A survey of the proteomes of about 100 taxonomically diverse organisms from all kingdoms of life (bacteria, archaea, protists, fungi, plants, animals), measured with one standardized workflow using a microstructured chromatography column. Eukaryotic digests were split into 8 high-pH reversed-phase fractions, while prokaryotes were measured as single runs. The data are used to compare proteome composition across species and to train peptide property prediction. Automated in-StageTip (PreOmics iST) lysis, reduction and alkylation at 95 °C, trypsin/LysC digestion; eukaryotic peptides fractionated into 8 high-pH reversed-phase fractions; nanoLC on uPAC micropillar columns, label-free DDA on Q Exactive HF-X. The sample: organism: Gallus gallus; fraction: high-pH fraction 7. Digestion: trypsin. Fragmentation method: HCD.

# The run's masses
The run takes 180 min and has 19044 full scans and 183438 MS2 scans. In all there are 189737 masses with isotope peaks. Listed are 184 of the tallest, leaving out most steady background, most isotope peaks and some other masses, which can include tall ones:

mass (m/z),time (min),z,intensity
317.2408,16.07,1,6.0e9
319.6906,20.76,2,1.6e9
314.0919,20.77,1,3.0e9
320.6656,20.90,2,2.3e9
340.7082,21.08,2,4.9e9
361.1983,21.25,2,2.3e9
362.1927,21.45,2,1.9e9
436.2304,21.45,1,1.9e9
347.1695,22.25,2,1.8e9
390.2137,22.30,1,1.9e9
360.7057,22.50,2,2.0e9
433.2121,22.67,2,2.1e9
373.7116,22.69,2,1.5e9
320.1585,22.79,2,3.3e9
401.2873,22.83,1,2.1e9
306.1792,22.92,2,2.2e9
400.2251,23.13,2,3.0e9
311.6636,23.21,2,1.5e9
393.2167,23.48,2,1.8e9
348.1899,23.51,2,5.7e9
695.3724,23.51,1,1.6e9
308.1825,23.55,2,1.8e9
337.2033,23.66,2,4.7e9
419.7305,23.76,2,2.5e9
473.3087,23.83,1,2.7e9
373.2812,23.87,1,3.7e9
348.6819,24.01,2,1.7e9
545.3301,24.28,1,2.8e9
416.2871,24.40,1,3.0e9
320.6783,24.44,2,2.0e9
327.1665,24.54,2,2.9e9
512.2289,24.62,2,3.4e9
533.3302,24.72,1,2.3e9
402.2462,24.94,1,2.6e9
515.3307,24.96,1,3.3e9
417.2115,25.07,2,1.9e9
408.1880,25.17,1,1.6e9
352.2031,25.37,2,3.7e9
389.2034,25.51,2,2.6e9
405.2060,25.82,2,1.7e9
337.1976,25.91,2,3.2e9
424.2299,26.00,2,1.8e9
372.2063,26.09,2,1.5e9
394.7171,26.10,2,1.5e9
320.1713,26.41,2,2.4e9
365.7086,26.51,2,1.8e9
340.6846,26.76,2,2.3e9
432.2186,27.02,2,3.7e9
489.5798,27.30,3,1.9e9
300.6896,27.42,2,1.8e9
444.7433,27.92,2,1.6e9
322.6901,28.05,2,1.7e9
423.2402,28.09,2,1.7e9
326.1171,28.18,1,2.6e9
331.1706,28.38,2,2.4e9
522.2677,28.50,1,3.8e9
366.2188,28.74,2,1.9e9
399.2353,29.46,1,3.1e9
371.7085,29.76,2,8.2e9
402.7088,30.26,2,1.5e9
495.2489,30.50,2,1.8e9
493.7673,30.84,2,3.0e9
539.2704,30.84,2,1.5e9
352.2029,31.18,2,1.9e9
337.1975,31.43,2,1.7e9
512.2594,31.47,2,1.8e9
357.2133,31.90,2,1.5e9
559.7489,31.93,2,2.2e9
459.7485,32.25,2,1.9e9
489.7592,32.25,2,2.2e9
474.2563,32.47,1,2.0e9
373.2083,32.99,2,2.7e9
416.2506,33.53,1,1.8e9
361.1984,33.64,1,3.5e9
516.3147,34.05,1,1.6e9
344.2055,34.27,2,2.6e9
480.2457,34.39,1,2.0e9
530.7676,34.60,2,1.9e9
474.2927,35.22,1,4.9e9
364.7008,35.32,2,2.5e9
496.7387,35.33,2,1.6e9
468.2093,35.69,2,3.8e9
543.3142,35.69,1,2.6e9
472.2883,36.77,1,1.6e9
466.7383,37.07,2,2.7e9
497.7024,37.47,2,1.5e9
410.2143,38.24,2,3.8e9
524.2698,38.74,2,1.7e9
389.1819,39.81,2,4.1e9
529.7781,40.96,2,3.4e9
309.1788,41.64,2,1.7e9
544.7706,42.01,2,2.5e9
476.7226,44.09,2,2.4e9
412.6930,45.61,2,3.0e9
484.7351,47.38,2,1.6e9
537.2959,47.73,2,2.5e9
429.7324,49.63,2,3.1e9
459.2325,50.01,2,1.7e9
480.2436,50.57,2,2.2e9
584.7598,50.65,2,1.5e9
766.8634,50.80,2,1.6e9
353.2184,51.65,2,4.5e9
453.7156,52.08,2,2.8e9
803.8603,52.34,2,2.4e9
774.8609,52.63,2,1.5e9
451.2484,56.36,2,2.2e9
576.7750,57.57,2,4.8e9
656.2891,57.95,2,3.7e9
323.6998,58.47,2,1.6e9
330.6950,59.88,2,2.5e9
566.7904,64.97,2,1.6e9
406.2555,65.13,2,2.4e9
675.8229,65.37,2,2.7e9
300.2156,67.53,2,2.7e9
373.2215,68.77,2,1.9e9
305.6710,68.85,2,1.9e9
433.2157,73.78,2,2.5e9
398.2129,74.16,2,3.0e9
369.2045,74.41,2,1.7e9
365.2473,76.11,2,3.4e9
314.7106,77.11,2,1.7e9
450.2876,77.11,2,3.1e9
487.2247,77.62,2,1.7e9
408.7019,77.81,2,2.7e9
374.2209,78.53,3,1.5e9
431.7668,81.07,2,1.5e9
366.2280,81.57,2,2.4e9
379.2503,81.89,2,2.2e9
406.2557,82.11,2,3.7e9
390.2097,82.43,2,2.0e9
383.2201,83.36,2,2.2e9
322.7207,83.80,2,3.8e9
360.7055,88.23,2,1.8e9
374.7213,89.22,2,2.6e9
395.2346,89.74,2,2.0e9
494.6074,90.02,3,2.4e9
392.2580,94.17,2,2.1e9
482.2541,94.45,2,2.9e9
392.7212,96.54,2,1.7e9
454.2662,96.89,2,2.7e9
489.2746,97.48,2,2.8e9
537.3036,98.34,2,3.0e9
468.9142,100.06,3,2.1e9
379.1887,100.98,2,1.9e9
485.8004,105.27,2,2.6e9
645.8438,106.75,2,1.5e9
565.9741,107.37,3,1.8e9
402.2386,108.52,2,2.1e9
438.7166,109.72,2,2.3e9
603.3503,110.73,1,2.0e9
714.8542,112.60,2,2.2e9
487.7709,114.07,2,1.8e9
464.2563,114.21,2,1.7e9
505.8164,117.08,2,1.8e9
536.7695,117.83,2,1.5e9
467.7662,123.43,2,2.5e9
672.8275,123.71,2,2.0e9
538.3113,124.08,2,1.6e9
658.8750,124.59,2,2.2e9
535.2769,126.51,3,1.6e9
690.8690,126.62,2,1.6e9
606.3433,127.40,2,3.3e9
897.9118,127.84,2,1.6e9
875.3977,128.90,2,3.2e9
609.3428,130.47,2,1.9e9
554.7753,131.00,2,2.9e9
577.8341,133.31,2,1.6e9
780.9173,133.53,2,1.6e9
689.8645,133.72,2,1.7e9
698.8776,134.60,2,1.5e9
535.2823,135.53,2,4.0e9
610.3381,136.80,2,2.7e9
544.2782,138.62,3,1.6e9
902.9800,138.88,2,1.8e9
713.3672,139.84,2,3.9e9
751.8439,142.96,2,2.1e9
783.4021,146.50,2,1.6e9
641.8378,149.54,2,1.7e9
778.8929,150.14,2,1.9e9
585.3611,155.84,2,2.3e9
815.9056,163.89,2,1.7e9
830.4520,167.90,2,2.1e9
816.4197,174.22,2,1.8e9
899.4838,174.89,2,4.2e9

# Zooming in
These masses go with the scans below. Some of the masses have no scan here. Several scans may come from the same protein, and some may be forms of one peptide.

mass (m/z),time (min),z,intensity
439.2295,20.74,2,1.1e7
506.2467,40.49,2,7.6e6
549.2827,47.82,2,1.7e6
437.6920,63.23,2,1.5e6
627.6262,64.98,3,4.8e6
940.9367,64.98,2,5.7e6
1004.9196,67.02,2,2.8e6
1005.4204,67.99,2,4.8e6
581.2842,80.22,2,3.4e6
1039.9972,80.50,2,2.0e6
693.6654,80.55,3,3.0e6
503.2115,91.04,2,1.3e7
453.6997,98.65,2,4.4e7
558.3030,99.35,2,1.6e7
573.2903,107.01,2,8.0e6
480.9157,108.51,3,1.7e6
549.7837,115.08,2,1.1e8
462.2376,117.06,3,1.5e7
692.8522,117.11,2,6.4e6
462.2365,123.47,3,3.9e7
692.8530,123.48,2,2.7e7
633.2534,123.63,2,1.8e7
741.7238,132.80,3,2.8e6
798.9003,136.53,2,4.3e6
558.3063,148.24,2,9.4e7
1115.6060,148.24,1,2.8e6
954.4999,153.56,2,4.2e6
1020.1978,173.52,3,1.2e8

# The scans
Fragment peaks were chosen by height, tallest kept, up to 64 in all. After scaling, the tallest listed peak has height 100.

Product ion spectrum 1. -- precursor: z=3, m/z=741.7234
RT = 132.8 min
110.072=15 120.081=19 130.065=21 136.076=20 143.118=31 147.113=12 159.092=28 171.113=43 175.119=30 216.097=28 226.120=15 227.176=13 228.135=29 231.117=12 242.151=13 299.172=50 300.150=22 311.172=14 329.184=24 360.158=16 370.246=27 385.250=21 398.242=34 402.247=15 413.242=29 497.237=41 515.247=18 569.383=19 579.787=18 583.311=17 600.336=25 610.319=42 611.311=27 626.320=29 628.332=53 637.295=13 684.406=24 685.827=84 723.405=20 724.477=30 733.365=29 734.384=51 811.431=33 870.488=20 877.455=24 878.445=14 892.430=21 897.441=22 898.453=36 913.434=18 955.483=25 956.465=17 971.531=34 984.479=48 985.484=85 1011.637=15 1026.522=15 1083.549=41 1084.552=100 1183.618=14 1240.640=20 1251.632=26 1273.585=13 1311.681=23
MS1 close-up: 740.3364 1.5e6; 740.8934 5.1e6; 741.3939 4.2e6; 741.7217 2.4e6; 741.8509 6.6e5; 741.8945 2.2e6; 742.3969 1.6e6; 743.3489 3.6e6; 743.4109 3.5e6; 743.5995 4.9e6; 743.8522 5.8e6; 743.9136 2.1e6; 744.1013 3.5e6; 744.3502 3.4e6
Peak annotations: y1+ 175.119; y7+ 811.431; y8+ 898.453; y9+ 955.483; y10+ 1026.522; y13+ 1251.632; y13++ 626.320; b6+ 684.406; b7+ 870.488; b8+ 971.531; imm W 159.092
Putative peptide: REITALWTPGAAGSPAEEPLR at M+1, probability 0.90

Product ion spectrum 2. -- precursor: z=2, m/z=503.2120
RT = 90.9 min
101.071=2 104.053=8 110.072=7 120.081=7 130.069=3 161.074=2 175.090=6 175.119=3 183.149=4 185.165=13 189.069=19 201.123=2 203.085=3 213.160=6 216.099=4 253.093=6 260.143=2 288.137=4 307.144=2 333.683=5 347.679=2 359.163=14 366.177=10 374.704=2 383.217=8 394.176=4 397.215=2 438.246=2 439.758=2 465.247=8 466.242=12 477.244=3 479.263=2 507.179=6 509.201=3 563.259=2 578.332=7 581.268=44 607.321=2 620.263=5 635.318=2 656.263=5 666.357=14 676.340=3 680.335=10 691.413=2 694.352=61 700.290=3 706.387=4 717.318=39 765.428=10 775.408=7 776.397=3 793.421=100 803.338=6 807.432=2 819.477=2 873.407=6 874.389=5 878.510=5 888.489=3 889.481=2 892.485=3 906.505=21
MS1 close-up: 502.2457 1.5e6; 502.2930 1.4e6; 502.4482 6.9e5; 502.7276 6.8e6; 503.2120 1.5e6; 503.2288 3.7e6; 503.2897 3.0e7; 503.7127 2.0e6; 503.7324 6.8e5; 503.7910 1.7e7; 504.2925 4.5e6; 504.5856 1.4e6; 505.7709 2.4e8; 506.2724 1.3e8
Peak annotations: y2+ 307.144; y3+ 394.176; y4+ 509.201; y5+ 656.263; y6+ 803.338; b2+ 203.085; a2+ 175.090; imm M 104.053; imm F 120.081
Putative peptide: MAFFDSC[Carbamidomethyl]K, probability 0.90

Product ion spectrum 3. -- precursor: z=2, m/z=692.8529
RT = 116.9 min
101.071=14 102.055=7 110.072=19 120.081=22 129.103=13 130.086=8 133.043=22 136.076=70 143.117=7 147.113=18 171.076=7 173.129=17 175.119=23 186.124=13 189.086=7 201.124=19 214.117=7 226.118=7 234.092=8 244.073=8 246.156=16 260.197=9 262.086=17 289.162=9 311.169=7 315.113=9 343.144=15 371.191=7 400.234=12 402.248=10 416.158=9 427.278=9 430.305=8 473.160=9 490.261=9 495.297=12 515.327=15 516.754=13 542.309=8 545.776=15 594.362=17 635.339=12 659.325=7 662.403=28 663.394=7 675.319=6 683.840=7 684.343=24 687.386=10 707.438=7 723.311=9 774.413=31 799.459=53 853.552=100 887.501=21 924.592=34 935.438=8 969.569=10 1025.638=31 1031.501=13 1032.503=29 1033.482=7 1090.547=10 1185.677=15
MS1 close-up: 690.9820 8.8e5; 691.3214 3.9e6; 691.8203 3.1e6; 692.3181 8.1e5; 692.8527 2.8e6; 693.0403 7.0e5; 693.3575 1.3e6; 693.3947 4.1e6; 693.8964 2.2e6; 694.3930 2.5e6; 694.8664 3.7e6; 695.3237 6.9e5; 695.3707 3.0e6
Peak annotations: y1+ 175.119; y2+ 289.162; y3+ 402.248; y4+ 515.327; y5+ 662.403; y6+ 799.459; y6++ 400.234; y8+ 969.569; y9++ 542.309; y11++ 635.339; b5+ 473.160; b7+ 723.311; p-H2O++ 683.840; p-NH3++ 684.343; imm E 102.055; imm H 110.072; imm F 120.081
Putative peptide: N[Deamidated]GENGIHFLLNR, probability 0.99

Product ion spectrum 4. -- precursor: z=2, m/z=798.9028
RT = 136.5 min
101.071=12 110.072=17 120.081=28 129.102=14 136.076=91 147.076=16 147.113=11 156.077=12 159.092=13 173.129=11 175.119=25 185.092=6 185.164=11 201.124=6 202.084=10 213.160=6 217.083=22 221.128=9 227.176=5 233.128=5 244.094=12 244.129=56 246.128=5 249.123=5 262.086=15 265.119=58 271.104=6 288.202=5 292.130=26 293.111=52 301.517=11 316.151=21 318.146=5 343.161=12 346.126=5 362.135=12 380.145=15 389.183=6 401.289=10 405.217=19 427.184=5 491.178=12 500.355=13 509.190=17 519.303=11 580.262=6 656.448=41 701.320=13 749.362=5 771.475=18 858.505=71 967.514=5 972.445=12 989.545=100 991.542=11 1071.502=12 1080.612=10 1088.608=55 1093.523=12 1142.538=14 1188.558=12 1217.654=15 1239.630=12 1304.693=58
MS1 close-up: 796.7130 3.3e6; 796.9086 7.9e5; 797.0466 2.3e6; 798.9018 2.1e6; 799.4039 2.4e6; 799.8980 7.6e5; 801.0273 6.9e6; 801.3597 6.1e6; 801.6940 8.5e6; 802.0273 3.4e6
Peak annotations: y1+ 175.119; y2+ 288.202; y3+ 401.289; y4+ 500.355; y6+ 656.448; y7+ 771.475; y8+ 858.505; y9+ 989.545; y10+ 1088.608; y11+ 1217.654; y12+ 1304.693; b2+ 293.111; b3+ 380.145; b4+ 509.190; b3-H2O+ 362.135; b4-H2O+ 491.178; a2+ 265.119; int VL-CO 185.164; int VL 213.160; int ES 217.083; int LL 227.176; int SEV 316.151; int VMS 318.146; int ESE 346.126; imm Y 136.076
Putative peptide: YESEVMSDGVVLLR, probability 0.99

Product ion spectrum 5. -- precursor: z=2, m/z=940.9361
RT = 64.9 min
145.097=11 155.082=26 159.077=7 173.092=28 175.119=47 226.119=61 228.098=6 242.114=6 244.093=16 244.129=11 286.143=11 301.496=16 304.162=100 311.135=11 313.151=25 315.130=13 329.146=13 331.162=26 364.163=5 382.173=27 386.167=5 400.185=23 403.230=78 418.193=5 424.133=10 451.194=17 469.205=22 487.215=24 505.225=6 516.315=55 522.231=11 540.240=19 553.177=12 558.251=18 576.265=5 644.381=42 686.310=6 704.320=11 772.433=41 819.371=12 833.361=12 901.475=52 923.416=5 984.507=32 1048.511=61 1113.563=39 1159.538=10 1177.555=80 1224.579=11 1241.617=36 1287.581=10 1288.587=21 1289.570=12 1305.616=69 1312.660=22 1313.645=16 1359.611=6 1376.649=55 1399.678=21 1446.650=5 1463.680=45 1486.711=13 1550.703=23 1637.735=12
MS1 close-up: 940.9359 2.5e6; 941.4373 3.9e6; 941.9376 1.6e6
Peak annotations: y1+ 175.119; y2+ 304.162; y3+ 403.230; y4+ 516.315; y6+ 772.433; y7+ 901.475; y8+ 1048.511; y9+ 1177.555; y10+ 1305.616; y11+ 1376.649; y12+ 1463.680; y13+ 1550.703; y14+ 1637.735; y14++ 819.371; b2+ 173.092; b3+ 244.129; b4+ 331.162; b5+ 418.193; b6+ 505.225; b7+ 576.265; b8+ 704.320; b9+ 833.361; y8-CH4SO+ 984.507; y9-H2O+ 1159.538; y10-CH4SO+ 1241.617; y10-NH3+ 1288.587; y11-NH3+ 1359.611; y12-CH4SO+ 1399.678; y12-NH3+ 1446.650; y13-CH4SO+ 1486.711; b2-H2O+ 155.082; b3-H2O+ 226.119; b4-H2O+ 313.151; b5-H2O+ 400.185; b6-H2O+ 487.215; b7-H2O+ 558.251; b8-H2O+ 686.310; a2+ 145.097; int AS 159.077; int AQE-H2O 311.135; int AQE 329.146; int EQQ 386.167
Putative peptide: ATASSSAQEM[Oxidation]EQQLVER, probability 0.99

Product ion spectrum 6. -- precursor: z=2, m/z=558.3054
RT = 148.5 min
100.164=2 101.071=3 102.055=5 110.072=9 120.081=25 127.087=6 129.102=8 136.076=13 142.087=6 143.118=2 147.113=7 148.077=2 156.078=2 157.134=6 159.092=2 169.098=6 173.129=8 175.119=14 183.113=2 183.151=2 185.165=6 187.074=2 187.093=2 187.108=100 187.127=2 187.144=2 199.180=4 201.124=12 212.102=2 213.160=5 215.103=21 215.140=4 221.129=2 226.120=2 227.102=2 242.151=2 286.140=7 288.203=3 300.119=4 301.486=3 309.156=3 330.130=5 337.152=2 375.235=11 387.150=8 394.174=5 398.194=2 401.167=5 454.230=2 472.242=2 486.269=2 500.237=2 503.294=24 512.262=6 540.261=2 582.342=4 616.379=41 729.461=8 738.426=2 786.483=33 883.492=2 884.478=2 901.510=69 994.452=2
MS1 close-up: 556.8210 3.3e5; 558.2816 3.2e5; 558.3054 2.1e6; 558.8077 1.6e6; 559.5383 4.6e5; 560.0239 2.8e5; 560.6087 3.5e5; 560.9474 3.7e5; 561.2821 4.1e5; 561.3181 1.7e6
Peak annotations: y1+ 175.119; y2+ 288.203; y3+ 375.235; y4+ 503.294; y5+ 616.379; y6+ 729.461; y7+ 786.483; y8+ 901.510; b2+ 215.103; b3+ 330.130; b4+ 387.150; b5+ 500.237; y4-NH3+ 486.269; y8-NH3+ 884.478; a2+ 187.108; a5+ 472.242; int SL-CO 173.129; int SL-H2O 183.113; int SL 201.124; int LQ 242.151; int DGL 286.140; imm Q 101.071
Putative peptide: DVDGLLQSLR, probability 0.99

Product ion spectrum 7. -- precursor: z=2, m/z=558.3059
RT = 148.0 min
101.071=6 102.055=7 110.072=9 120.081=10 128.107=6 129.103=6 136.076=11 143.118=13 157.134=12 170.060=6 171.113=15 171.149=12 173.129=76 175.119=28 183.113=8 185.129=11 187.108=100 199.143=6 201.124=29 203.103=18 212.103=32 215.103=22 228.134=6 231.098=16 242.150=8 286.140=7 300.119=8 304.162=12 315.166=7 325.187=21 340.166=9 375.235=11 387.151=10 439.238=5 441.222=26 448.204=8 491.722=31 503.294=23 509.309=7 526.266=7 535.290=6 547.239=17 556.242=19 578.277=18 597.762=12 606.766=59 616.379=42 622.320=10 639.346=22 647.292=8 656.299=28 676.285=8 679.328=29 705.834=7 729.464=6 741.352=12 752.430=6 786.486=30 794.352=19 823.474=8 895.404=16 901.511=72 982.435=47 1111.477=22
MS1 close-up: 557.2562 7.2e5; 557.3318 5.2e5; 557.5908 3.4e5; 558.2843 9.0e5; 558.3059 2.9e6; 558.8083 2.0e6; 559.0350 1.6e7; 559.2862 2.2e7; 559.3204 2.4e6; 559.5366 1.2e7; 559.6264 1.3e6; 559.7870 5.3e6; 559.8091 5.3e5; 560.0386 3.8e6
The same precursor as scan 6. The peaks in common include scan 6's b4+, y1+, y3+, y4+, y5+, y6+, y7+ and y8+.
Peak annotations: y1+ 175.119; y3+ 375.235; y4+ 503.294; y5+ 616.379; y6+ 729.464; y7+ 786.486; y8+ 901.511; b2+ 215.103; b4+ 387.151; a2+ 187.108; int DGL 286.140; imm Q 101.071
Putative peptide: DVDGLLQSLR, probability 0.99

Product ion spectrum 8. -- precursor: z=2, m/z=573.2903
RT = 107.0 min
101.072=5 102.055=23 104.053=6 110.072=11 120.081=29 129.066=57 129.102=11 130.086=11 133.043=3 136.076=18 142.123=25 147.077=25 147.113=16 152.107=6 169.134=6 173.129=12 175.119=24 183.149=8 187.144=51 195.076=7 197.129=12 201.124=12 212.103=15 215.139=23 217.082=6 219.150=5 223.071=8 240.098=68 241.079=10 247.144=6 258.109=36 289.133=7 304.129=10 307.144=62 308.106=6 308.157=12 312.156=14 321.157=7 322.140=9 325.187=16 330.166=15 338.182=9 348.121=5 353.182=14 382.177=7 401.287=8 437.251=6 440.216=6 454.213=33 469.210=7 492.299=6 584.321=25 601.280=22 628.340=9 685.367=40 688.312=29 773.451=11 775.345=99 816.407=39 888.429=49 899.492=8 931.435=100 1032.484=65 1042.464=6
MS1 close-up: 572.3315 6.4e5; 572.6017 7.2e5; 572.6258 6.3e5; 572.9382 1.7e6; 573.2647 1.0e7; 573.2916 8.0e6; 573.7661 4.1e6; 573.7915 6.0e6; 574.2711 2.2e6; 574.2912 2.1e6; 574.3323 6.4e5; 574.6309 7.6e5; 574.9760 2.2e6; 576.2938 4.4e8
Peak annotations: y1+ 175.119; y2+ 338.182; y3+ 437.251; y4+ 584.321; y5+ 685.367; y6+ 816.407; y7+ 931.435; y8+ 1032.484; b2+ 215.139; b3+ 330.166; y2-NH3+ 321.157; b2-H2O+ 197.129; b3-H2O+ 312.156; a2+ 187.144; int TDM 348.121; imm M 104.053; imm F 120.081; imm Y 136.076
Putative peptide: ITDMTFVYR, probability 0.90

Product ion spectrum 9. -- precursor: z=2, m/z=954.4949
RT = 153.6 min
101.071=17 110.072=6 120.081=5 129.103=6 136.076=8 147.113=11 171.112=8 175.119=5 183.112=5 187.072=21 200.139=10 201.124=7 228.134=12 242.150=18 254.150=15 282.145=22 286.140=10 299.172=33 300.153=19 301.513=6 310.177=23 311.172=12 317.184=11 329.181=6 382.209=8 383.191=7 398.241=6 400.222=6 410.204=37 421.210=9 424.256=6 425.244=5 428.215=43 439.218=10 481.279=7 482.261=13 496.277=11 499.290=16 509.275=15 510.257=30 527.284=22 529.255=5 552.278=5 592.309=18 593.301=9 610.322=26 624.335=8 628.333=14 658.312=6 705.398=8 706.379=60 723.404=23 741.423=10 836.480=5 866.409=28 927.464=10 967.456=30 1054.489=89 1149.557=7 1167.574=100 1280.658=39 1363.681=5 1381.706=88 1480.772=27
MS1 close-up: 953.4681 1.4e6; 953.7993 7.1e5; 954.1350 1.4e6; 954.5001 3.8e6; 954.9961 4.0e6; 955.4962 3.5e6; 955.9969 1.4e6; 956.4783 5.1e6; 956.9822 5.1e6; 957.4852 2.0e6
Peak annotations: y1+ 147.113; y2+ 310.177; y3+ 439.218; y4+ 510.257; y6+ 706.379; y7+ 866.409; y8+ 967.456; y9+ 1054.489; y10+ 1167.574; y11+ 1280.658; y12+ 1381.706; y13+ 1480.772; b2+ 187.072; b3+ 300.153; b4+ 428.215; b5+ 527.284; b6+ 628.333; y1-H2O+ 129.103; y3-H2O+ 421.210; y10-H2O+ 1149.557; b3-H2O+ 282.145; b4-H2O+ 410.204; b5-H2O+ 509.275; b6-H2O+ 610.322; b7-H2O+ 723.404; a4+ 400.222; a5+ 499.290; int GL 171.112; int VT-H2O 183.112; int QV-CO 200.139; int VT 201.124; int QV 228.134; int LQ 242.150; int GLQ 299.172; int QVT-H2O 311.172; int QVT 329.181; int GLQV 398.241; imm Q 101.071; imm Y 136.076
Putative peptide: EGLQVTILSTC[Carbamidomethyl]PVAEYK, probability 0.99

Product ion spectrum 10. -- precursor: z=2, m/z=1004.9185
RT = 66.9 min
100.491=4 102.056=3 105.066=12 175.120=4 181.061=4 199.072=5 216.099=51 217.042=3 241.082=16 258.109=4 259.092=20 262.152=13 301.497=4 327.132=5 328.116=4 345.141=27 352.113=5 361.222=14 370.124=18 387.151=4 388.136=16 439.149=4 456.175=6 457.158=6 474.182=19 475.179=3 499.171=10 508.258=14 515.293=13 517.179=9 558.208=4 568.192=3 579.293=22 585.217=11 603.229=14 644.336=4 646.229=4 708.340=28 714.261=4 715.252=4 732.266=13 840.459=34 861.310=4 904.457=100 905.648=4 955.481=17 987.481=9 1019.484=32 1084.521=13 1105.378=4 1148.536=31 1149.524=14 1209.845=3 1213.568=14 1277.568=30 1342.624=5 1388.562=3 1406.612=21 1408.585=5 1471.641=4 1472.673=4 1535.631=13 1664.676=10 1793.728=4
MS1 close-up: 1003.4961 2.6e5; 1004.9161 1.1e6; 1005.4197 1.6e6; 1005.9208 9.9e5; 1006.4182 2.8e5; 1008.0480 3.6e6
Peak annotations: y1+ 175.120; y2+ 262.152; y3+ 361.222; y4+ 508.258; y5+ 579.293; y6+ 708.340; y8+ 904.457; y9+ 1019.484; y10+ 1148.536; y11+ 1277.568; y12+ 1406.612; y13+ 1535.631; y14+ 1664.676; y15+ 1793.728; b2+ 216.099; b3+ 345.141; b4+ 474.182; b5+ 603.229; b6+ 732.266; b7+ 861.310; b9+ 1105.378; y5-CH4SO+ 515.293; y6-CH4SO+ 644.336; y8-CH4SO+ 840.459; y9-CH4SO+ 955.481; y10-CH4SO+ 1084.521; y11-CH4SO+ 1213.568; b2-NH3+ 199.072; b3-H2O+ 327.132; b3-NH3+ 328.116; b4-H2O+ 456.175; b4-NH3+ 457.158; b5-H2O+ 585.217; b6-H2O+ 714.261; b6-NH3+ 715.252; int EE-H2O 241.082; int QE 258.109; int EE 259.092; int EEE-H2O 370.124; int QEE 387.151; int EEE 388.136; int EEEE 517.179; imm E 102.056
Putative peptide: SQEEEEEEDPVEAM[Oxidation]VSR, probability 0.99

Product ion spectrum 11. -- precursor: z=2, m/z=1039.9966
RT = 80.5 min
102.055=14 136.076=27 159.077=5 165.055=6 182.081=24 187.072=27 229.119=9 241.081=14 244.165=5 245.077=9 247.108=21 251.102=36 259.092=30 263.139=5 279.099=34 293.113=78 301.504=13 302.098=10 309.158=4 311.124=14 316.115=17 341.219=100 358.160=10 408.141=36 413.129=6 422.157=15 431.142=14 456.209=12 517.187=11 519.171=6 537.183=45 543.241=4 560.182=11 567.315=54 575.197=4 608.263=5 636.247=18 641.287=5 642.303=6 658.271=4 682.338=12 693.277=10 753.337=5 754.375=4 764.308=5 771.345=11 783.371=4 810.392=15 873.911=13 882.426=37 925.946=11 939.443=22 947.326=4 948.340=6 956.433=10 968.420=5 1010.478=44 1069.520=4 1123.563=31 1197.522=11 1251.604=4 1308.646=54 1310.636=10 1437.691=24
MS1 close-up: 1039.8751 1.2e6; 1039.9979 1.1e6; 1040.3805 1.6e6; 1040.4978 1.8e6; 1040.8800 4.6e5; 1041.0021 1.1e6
Peak annotations: y2+ 244.165; y3+ 341.219; y5+ 567.315; y6+ 682.338; y7+ 810.392; y8+ 939.443; y9+ 1010.478; y10+ 1123.563; y11+ 1251.604; y12+ 1308.646; y13+ 1437.691; y14++ 783.371; y16++ 882.426; y17++ 925.946; b2+ 229.119; b6+ 642.303; b7+ 771.345; b9+ 956.433; b10+ 1069.520; y16-NH3++ 873.911; b7-H2O+ 753.337; int EG-CO 159.077; int EG 187.072; int PTQE 456.209; int PTQEGQ 641.287; imm E 102.055
Putative peptide: IDSPTQEGQLAEQDPEPPK, probability 0.99

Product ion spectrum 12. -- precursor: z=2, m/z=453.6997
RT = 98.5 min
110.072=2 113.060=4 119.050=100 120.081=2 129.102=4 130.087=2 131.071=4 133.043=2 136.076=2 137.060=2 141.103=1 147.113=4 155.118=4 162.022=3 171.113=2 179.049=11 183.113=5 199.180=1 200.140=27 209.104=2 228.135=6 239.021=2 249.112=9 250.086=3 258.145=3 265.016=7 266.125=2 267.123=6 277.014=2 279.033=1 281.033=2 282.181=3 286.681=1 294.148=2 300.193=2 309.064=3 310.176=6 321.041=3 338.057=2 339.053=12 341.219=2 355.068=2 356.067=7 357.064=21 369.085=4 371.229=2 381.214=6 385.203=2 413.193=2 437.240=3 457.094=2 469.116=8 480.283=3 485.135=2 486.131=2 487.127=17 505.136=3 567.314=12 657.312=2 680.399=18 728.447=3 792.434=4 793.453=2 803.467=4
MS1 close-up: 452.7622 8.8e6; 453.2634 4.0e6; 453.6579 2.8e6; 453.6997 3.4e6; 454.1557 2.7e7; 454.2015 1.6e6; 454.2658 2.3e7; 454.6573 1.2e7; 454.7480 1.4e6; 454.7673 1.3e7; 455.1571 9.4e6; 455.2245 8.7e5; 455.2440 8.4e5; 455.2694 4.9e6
Peak annotations: y1+ 179.049; y2+ 250.086; b2+ 209.104; b3+ 266.125; b4+ 413.193; b6+ 657.312; imm H 110.072; imm F 120.081; imm C(cam) 133.043
Putative peptide: AHGFPFAC[Carbamidomethyl], probability 0.60; or anything else, probability 0.40

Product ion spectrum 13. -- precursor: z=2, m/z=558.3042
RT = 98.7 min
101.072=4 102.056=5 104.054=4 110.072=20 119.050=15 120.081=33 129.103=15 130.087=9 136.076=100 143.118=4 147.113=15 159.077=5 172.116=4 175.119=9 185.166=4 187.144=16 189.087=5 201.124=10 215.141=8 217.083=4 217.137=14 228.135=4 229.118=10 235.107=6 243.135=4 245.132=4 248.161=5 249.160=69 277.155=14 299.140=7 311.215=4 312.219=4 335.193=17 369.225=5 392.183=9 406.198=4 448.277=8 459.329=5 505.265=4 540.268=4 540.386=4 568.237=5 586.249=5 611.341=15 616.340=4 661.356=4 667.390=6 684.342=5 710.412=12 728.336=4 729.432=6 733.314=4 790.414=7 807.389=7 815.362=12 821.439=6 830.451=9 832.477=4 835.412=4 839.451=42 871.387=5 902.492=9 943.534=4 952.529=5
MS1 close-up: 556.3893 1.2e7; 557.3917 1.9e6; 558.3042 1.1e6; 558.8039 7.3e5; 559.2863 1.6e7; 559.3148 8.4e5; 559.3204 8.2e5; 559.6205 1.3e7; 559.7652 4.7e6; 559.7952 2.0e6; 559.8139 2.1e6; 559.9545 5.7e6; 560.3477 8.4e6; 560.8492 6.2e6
Peak annotations: y1+ 147.113; y2+ 248.161; y3+ 335.193; y4+ 448.277; y5+ 611.341; y6+ 710.412; y7+ 839.451; y8+ 952.529; b2+ 277.155; b3+ 406.198; b4+ 505.265; y1-H2O+ 129.103; y1-NH3+ 130.087; y7-H2O+ 821.439; a2+ 249.160; int ST 189.087; int IS 201.124; int IE-CO 215.141; int EV 229.118; int IE 243.135; int EVY 392.183; imm E 102.056; imm Y 136.076
Putative peptide: YIEVYISTK, probability 0.99

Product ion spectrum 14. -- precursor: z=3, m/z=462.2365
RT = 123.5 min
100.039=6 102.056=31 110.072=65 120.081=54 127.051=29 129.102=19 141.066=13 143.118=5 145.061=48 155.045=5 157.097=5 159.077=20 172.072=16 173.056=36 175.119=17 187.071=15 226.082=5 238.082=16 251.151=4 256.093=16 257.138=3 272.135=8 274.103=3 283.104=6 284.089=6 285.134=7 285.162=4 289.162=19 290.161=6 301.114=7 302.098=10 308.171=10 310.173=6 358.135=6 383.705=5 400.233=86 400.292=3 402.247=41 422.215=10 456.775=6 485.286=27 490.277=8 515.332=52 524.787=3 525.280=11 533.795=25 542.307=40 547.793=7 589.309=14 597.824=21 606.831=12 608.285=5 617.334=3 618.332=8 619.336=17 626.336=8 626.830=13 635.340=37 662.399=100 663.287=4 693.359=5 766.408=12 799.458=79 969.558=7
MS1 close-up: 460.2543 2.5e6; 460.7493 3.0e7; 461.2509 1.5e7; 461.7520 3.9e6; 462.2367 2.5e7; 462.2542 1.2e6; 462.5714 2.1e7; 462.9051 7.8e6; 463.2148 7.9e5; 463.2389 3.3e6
Same neutral mass as scan 3, at another charge, but 7 min later. Shared peaks include that scan's y3+, y4+, y5+, y6+, y6++, y8+, y9++ and y11++.
Peak annotations: y1+ 175.119; y2+ 289.162; y3+ 402.247; y4+ 515.332; y5+ 662.399; y6+ 799.458; y6++ 400.233; y7++ 456.775; y8+ 969.558; y8++ 485.286; y9++ 542.307; y10++ 606.831; y11++ 635.340; b2+ 173.056; b3+ 302.098; y2-NH3+ 272.135; y9-NH3++ 533.795; y10-H2O++ 597.824; y11-H2O++ 626.336; y11-NH3++ 626.830; b2-H2O+ 155.045; b3-H2O+ 284.089; a2+ 145.061; a3+ 274.103; int GE-CO 159.077; int NG 172.072; int GE 187.071; int IH 251.151; int HF-CO 257.138; int GEN-H2O 283.104; int HF 285.134; int GEN 301.114; int GIH 308.171; int GENG 358.135; int NGIH 422.215; imm E 102.056; imm H 110.072; imm F 120.081
Putative peptide: N[Deamidated]GENGIHFLLNR, probability 0.98

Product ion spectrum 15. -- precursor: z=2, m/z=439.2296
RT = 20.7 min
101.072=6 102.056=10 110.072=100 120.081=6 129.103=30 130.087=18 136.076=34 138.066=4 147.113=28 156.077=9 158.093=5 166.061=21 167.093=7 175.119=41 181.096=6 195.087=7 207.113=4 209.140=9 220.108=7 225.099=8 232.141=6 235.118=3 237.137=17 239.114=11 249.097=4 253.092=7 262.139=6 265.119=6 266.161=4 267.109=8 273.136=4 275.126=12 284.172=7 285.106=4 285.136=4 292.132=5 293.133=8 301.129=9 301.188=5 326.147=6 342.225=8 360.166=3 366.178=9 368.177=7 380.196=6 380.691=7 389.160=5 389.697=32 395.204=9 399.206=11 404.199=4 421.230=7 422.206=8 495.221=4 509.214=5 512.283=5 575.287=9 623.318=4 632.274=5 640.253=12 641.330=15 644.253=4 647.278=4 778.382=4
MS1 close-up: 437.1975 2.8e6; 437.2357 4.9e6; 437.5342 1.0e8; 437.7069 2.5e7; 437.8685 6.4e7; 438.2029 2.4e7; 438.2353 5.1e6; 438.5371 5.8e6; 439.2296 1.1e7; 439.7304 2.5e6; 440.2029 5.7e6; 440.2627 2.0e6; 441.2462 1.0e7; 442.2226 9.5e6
Peak annotations: y1+ 147.113; y2+ 262.139; y3+ 399.206; y4+ 512.283; y5+ 641.330; y6+ 778.382; y6++ 389.697; b2+ 237.137; b3+ 366.178; y1-H2O+ 129.103; y1-NH3+ 130.087; y5-H2O+ 623.318; y6-H2O++ 380.691; a2+ 209.140; int HEI 380.196; int EIHD 495.221; imm E 102.056; imm H 110.072
Putative peptide: VHEIHDK, probability 0.99

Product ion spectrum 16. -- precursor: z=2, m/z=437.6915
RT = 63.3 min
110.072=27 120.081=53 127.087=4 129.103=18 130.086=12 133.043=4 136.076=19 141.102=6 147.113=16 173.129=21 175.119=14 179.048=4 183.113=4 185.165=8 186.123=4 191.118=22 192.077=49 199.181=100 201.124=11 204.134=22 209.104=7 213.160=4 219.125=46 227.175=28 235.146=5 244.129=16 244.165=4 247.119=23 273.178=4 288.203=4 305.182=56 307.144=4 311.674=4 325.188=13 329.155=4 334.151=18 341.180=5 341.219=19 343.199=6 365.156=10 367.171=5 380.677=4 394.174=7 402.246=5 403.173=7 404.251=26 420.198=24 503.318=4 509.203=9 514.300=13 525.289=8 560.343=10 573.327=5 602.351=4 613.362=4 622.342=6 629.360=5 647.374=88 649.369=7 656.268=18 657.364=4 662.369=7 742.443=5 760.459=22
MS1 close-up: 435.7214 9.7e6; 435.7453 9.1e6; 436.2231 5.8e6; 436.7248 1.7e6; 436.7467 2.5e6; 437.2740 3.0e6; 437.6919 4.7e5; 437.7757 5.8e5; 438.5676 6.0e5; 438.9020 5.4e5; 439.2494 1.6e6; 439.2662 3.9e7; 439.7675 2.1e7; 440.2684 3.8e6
Compared with scan 2, this peptide measures about 131.04 Da lighter. Recurring here: that scan's y2+, y3+, y4+ and y5+.
Peak annotations: y1+ 147.113; y2+ 307.144; y3+ 394.174; y4+ 509.203; y5+ 656.268; y1-H2O+ 129.103; y1-NH3+ 130.086; a2+ 191.118; imm F 120.081; imm C(cam) 133.043
Putative peptide: AFFDSC[Carbamidomethyl]K, probability 0.85; or anything else, probability 0.15

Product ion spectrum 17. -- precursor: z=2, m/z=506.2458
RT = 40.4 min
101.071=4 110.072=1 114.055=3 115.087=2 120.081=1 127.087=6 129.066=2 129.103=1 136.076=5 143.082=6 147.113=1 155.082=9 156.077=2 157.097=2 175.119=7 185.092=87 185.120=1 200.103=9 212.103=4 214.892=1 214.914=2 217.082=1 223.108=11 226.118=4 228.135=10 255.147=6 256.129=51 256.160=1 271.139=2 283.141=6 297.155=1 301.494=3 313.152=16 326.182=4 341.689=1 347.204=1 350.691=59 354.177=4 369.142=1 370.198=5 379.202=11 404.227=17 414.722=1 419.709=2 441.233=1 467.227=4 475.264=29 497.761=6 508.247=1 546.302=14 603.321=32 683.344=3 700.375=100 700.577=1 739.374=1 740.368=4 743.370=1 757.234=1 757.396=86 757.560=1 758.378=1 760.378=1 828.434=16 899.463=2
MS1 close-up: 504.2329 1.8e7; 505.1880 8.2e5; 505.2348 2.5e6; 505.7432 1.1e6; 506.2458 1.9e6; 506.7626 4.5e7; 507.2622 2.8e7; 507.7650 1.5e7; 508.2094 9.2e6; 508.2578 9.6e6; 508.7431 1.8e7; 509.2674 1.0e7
Peak annotations: none
Putative peptide: not identified

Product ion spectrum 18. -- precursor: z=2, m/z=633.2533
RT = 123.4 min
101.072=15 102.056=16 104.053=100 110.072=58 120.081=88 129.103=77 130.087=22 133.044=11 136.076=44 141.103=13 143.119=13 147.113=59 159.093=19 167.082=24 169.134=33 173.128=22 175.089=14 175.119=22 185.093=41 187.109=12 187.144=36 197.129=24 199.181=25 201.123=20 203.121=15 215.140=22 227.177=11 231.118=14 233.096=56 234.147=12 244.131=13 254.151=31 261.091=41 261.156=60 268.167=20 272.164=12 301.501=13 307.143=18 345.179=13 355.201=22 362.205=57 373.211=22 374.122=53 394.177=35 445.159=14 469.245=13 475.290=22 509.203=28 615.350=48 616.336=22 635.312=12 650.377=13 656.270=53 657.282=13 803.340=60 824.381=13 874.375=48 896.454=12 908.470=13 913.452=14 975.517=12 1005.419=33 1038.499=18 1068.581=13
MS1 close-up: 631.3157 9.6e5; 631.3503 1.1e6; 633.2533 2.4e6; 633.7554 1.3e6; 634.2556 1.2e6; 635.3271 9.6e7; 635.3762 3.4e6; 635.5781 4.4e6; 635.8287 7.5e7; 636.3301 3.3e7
Compared with scan 2, the neutral mass is about 260.08 Da heavier. The peaks in common include scan 2's y2+, y3+, y4+, y5+ and y6+.
Peak annotations: y1+ 147.113; y2+ 307.143; y3+ 394.177; y4+ 509.203; y5+ 656.270; y6+ 803.340; y7+ 874.375; y8+ 1005.419; b2+ 261.091; y1-H2O+ 129.103; y1-NH3+ 130.087; b3-H2O+ 374.122; b4-H2O+ 445.159; a1+ 102.056; a2+ 233.096; imm M 104.053; imm F 120.081; imm C(cam) 133.044
Putative peptide: EMMAFFDSC[Carbamidomethyl]K, probability 0.99

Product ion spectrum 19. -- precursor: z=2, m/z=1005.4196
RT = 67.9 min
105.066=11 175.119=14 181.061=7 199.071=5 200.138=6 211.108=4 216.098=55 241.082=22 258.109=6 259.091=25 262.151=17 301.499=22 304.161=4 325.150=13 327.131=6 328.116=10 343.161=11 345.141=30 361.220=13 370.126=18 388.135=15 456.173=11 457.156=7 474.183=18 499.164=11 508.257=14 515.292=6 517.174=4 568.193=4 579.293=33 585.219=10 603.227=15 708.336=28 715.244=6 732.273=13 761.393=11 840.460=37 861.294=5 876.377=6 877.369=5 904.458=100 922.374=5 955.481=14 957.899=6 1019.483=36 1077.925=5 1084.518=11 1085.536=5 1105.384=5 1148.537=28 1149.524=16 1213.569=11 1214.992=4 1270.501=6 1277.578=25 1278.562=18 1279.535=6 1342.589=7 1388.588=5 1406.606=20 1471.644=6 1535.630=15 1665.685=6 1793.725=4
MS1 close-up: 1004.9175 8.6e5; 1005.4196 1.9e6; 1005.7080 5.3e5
Peak annotations: y1+ 175.119; y2+ 262.151; y3+ 361.220; y4+ 508.257; y5+ 579.293; y6+ 708.336; y8+ 904.458; y9+ 1019.483; y11+ 1277.578; y12+ 1406.606; y15+ 1793.725; b2+ 216.098; b3+ 345.141; b4+ 474.183; b5+ 603.227; b6+ 732.273; b9+ 1105.384; y5-CH4SO+ 515.292; y8-CH4SO+ 840.460; y9-CH4SO+ 955.481; y11-CH4SO+ 1213.569; b2-NH3+ 199.071; b3-H2O+ 327.131; b3-NH3+ 328.116; b4-H2O+ 456.173; b4-NH3+ 457.156; b5-H2O+ 585.219; b6-NH3+ 715.244; int EE-H2O 241.082; int QE 258.109; int EE 259.091; int EEE-H2O 370.126; int EEE 388.135; int EEEE 517.174
Putative peptide: SQEEEEEEDPVEAM[Oxidation]VSR at M+1, probability 0.99

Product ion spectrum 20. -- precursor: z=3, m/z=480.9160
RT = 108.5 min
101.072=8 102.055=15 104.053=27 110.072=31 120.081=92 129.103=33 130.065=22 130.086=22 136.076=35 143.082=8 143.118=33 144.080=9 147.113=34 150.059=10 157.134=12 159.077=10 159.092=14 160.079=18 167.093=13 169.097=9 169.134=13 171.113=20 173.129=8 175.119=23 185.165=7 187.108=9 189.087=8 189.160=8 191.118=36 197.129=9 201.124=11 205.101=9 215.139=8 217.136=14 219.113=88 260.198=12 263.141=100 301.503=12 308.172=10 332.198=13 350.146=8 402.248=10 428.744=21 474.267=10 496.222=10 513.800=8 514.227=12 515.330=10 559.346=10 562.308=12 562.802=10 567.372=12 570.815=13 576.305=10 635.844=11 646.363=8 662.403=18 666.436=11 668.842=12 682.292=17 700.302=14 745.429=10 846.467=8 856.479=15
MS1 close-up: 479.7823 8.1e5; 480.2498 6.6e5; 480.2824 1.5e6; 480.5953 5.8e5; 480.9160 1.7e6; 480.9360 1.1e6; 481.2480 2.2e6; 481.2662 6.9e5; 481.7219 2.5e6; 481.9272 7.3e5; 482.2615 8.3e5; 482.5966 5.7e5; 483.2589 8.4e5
Relative to scan 3, this peptide measures about 56.03 Da heavier. Shared peaks include scan 3's y1+, y3+, y4+ and y5+.
Peak annotations: y1+ 175.119; y3+ 402.248; y4+ 515.330; y5+ 662.403; y6+ 856.479; y6++ 428.744; y8++ 513.800; y9++ 570.815; y9-NH3++ 562.308; imm E 102.055; imm H 110.072; imm F 120.081
Putative peptide: NGENGIH[Carbamidomethyl]FLLNR, probability 0.75; or anything else, probability 0.25

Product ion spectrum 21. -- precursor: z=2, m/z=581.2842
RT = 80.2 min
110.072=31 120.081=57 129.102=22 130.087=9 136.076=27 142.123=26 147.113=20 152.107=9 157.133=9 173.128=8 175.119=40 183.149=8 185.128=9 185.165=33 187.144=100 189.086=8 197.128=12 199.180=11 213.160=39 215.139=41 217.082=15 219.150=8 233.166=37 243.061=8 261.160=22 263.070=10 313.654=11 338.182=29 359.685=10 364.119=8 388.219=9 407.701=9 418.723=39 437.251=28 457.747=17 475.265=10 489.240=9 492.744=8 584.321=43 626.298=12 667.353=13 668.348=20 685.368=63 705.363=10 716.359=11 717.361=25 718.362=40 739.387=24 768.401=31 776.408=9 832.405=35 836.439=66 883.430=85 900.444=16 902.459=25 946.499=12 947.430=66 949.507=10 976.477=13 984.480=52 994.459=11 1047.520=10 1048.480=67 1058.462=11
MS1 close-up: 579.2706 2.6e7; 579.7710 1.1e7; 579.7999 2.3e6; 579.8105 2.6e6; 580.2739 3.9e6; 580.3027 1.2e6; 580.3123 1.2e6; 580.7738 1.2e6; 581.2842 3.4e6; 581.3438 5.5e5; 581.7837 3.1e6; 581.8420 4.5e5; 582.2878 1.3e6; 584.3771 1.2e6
Compared with scan 8, the neutral mass is about 15.99 Da heavier. Shared peaks include that scan's b2+, y1+, y2+, y3+, y4+ and y5+. Shifted by that mass: that scan's y6+ to 832.405, y7+ to 947.430, y8+ to 1048.480.
Peak annotations: y1+ 175.119; y2+ 338.182; y3+ 437.251; y4+ 584.321; y5+ 685.368; y6+ 832.405; y7+ 947.430; y8+ 1048.480; b2+ 215.139; y5-H2O+ 667.353; y5-NH3+ 668.348; y6-CH4SO+ 768.401; y6-H2O++ 407.701; y7-CH4SO+ 883.430; y8-CH4SO+ 984.480; b2-H2O+ 197.128; a2+ 187.144; int TD-CO 189.086; int TD 217.082; int DM[Oxidation] 263.070; int TDM[Oxidation] 364.119; imm F 120.081; imm Y 136.076
Putative peptide: ITDM[Oxidation]TFVYR, probability 0.99

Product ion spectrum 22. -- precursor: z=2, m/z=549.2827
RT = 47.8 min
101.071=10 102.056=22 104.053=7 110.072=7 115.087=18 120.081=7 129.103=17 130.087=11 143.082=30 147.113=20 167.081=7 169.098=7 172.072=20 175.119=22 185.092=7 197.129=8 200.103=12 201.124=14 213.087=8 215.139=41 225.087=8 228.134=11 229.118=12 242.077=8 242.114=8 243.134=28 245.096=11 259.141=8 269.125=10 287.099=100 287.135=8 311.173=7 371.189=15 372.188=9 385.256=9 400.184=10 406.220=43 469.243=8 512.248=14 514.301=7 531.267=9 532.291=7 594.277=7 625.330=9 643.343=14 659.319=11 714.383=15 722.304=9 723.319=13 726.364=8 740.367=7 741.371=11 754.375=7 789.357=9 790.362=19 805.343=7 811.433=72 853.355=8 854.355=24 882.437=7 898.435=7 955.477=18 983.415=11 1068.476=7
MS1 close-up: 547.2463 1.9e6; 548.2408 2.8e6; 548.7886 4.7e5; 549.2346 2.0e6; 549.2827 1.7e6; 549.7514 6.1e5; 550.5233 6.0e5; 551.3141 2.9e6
Peak annotations: y1+ 175.119; y3+ 385.256; y4+ 514.301; y5+ 643.343; y6+ 714.383; y7+ 811.433; y7++ 406.220; y9+ 955.477; b2+ 143.082; b3+ 200.103; b4+ 287.135; y5-H2O+ 625.330; y9-H2O++ 469.243; b4-H2O+ 269.125; a2+ 115.087; a4+ 259.141; int GSP 242.114; imm E 102.056
Putative peptide: AAGSPAEEPLR, probability 0.99

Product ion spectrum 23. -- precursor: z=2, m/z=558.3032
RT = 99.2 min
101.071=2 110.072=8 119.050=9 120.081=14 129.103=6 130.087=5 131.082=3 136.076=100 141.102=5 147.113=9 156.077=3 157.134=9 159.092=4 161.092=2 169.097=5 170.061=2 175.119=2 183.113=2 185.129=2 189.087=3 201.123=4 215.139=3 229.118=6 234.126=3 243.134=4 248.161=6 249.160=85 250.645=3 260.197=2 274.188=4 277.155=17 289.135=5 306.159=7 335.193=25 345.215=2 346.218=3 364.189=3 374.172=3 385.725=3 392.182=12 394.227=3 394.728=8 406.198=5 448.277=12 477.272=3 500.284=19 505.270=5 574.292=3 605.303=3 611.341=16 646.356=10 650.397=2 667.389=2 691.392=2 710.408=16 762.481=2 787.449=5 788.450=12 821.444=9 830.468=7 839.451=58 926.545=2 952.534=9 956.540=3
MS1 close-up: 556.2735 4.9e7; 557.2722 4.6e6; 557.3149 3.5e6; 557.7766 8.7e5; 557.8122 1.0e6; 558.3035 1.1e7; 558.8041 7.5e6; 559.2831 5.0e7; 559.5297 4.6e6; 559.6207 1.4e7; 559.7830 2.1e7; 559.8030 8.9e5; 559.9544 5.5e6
Same precursor as scan 13. Recurring here: scan 13's y1+, y2+, y3+, y4+, y5+, y6+, y7+ and y8+.
Peak annotations: y1+ 147.113; y2+ 248.161; y3+ 335.193; y4+ 448.277; y5+ 611.341; y6+ 710.408; y7+ 839.451; y8+ 952.534; b2+ 277.155; b3+ 406.198; b4+ 505.270; y1-H2O+ 129.103; y1-NH3+ 130.087; y7-H2O+ 821.444; a2+ 249.160; a4+ 477.272; int ST-CO 161.092; int IS-H2O 183.113; int ST 189.087; int IS 201.123; int IE-CO 215.139; int EV 229.118; int IE 243.134; int YIS 364.189; int EVY-H2O 374.172; int EVY 392.182; imm Y 136.076
Putative peptide: YIEVYISTK, probability 0.99

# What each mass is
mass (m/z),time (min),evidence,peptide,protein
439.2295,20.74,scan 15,VHEIHDK,GRSF1
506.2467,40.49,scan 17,unknown,-
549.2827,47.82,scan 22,AAGSPAEEPLR,Proteasome assembly chaperone 1 (Q5F3H4)
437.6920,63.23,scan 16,AFFDSC[Carbamidomethyl]K,GRSF1
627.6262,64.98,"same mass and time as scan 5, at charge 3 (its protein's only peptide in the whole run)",ATASSSAQEM[Oxidation]EQQLVER,COPS7B (rests on one peptide)
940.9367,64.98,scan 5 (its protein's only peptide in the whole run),ATASSSAQEM[Oxidation]EQQLVER,COPS7B (rests on one peptide)
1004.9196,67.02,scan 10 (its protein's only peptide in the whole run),SQEEEEEEDPVEAM[Oxidation]VSR,Cytochrome c oxidase assembly factor 4 homolog (A0A8V0X6D9) (rests on one peptide)
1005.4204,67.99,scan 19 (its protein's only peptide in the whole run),SQEEEEEEDPVEAM[Oxidation]VSR at M+1,Cytochrome c oxidase assembly factor 4 homolog (A0A8V0X6D9) (rests on one peptide)
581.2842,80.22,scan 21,ITDM[Oxidation]TFVYR,GRSF1
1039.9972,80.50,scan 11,IDSPTQEGQLAEQDPEPPK,GRSF1
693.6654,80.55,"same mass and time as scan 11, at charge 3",IDSPTQEGQLAEQDPEPPK,GRSF1
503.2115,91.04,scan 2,MAFFDSC[Carbamidomethyl]K,GRSF1
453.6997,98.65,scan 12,AHGFPFAC[Carbamidomethyl] (uncertain),"GRSF1, if the peptide is right"
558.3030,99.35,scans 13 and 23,YIEVYISTK,GRSF1
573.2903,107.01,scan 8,ITDMTFVYR,GRSF1
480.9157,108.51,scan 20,NGENGIH[Carbamidomethyl]FLLNR (uncertain),"GRSF1, if the peptide is right"
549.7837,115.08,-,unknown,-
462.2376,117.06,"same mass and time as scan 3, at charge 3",N[Deamidated]GENGIHFLLNR,GRSF1
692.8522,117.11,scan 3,N[Deamidated]GENGIHFLLNR,GRSF1
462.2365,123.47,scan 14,N[Deamidated]GENGIHFLLNR,GRSF1
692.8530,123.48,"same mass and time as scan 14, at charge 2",N[Deamidated]GENGIHFLLNR,GRSF1
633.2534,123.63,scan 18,EMMAFFDSC[Carbamidomethyl]K,GRSF1
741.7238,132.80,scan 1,REITALWTPGAAGSPAEEPLR at M+1,Proteasome assembly chaperone 1 (Q5F3H4)
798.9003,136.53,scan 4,YESEVMSDGVVLLR,GRSF1
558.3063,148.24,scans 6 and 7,DVDGLLQSLR,GRSF1
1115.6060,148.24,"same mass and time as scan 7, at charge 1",DVDGLLQSLR,GRSF1
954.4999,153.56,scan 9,EGLQVTILSTC[Carbamidomethyl]PVAEYK,Proteasome assembly chaperone 1 (Q5F3H4)
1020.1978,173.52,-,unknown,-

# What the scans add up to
- Scans 1, 9 and 22: 3 peptides of Proteasome assembly chaperone 1 (RCJMB04_16p8, Q5F3H4). These scans cover residues 40-60 and 153-169 of its 281 residues.
- Scans 2, 3, 4, 6, 7, 8, 11, 13, 14, 15, 16, 18, 21 and 23: 10 peptides of G-rich RNA sequence binding factor 1 (GRSF1, A0A8V0XM09). These scans cover residues 100-118, 141-150, 153-164, 200-230, 250-258 and 291-299 of its 446 residues. Scans 12 and 20 may belong here too.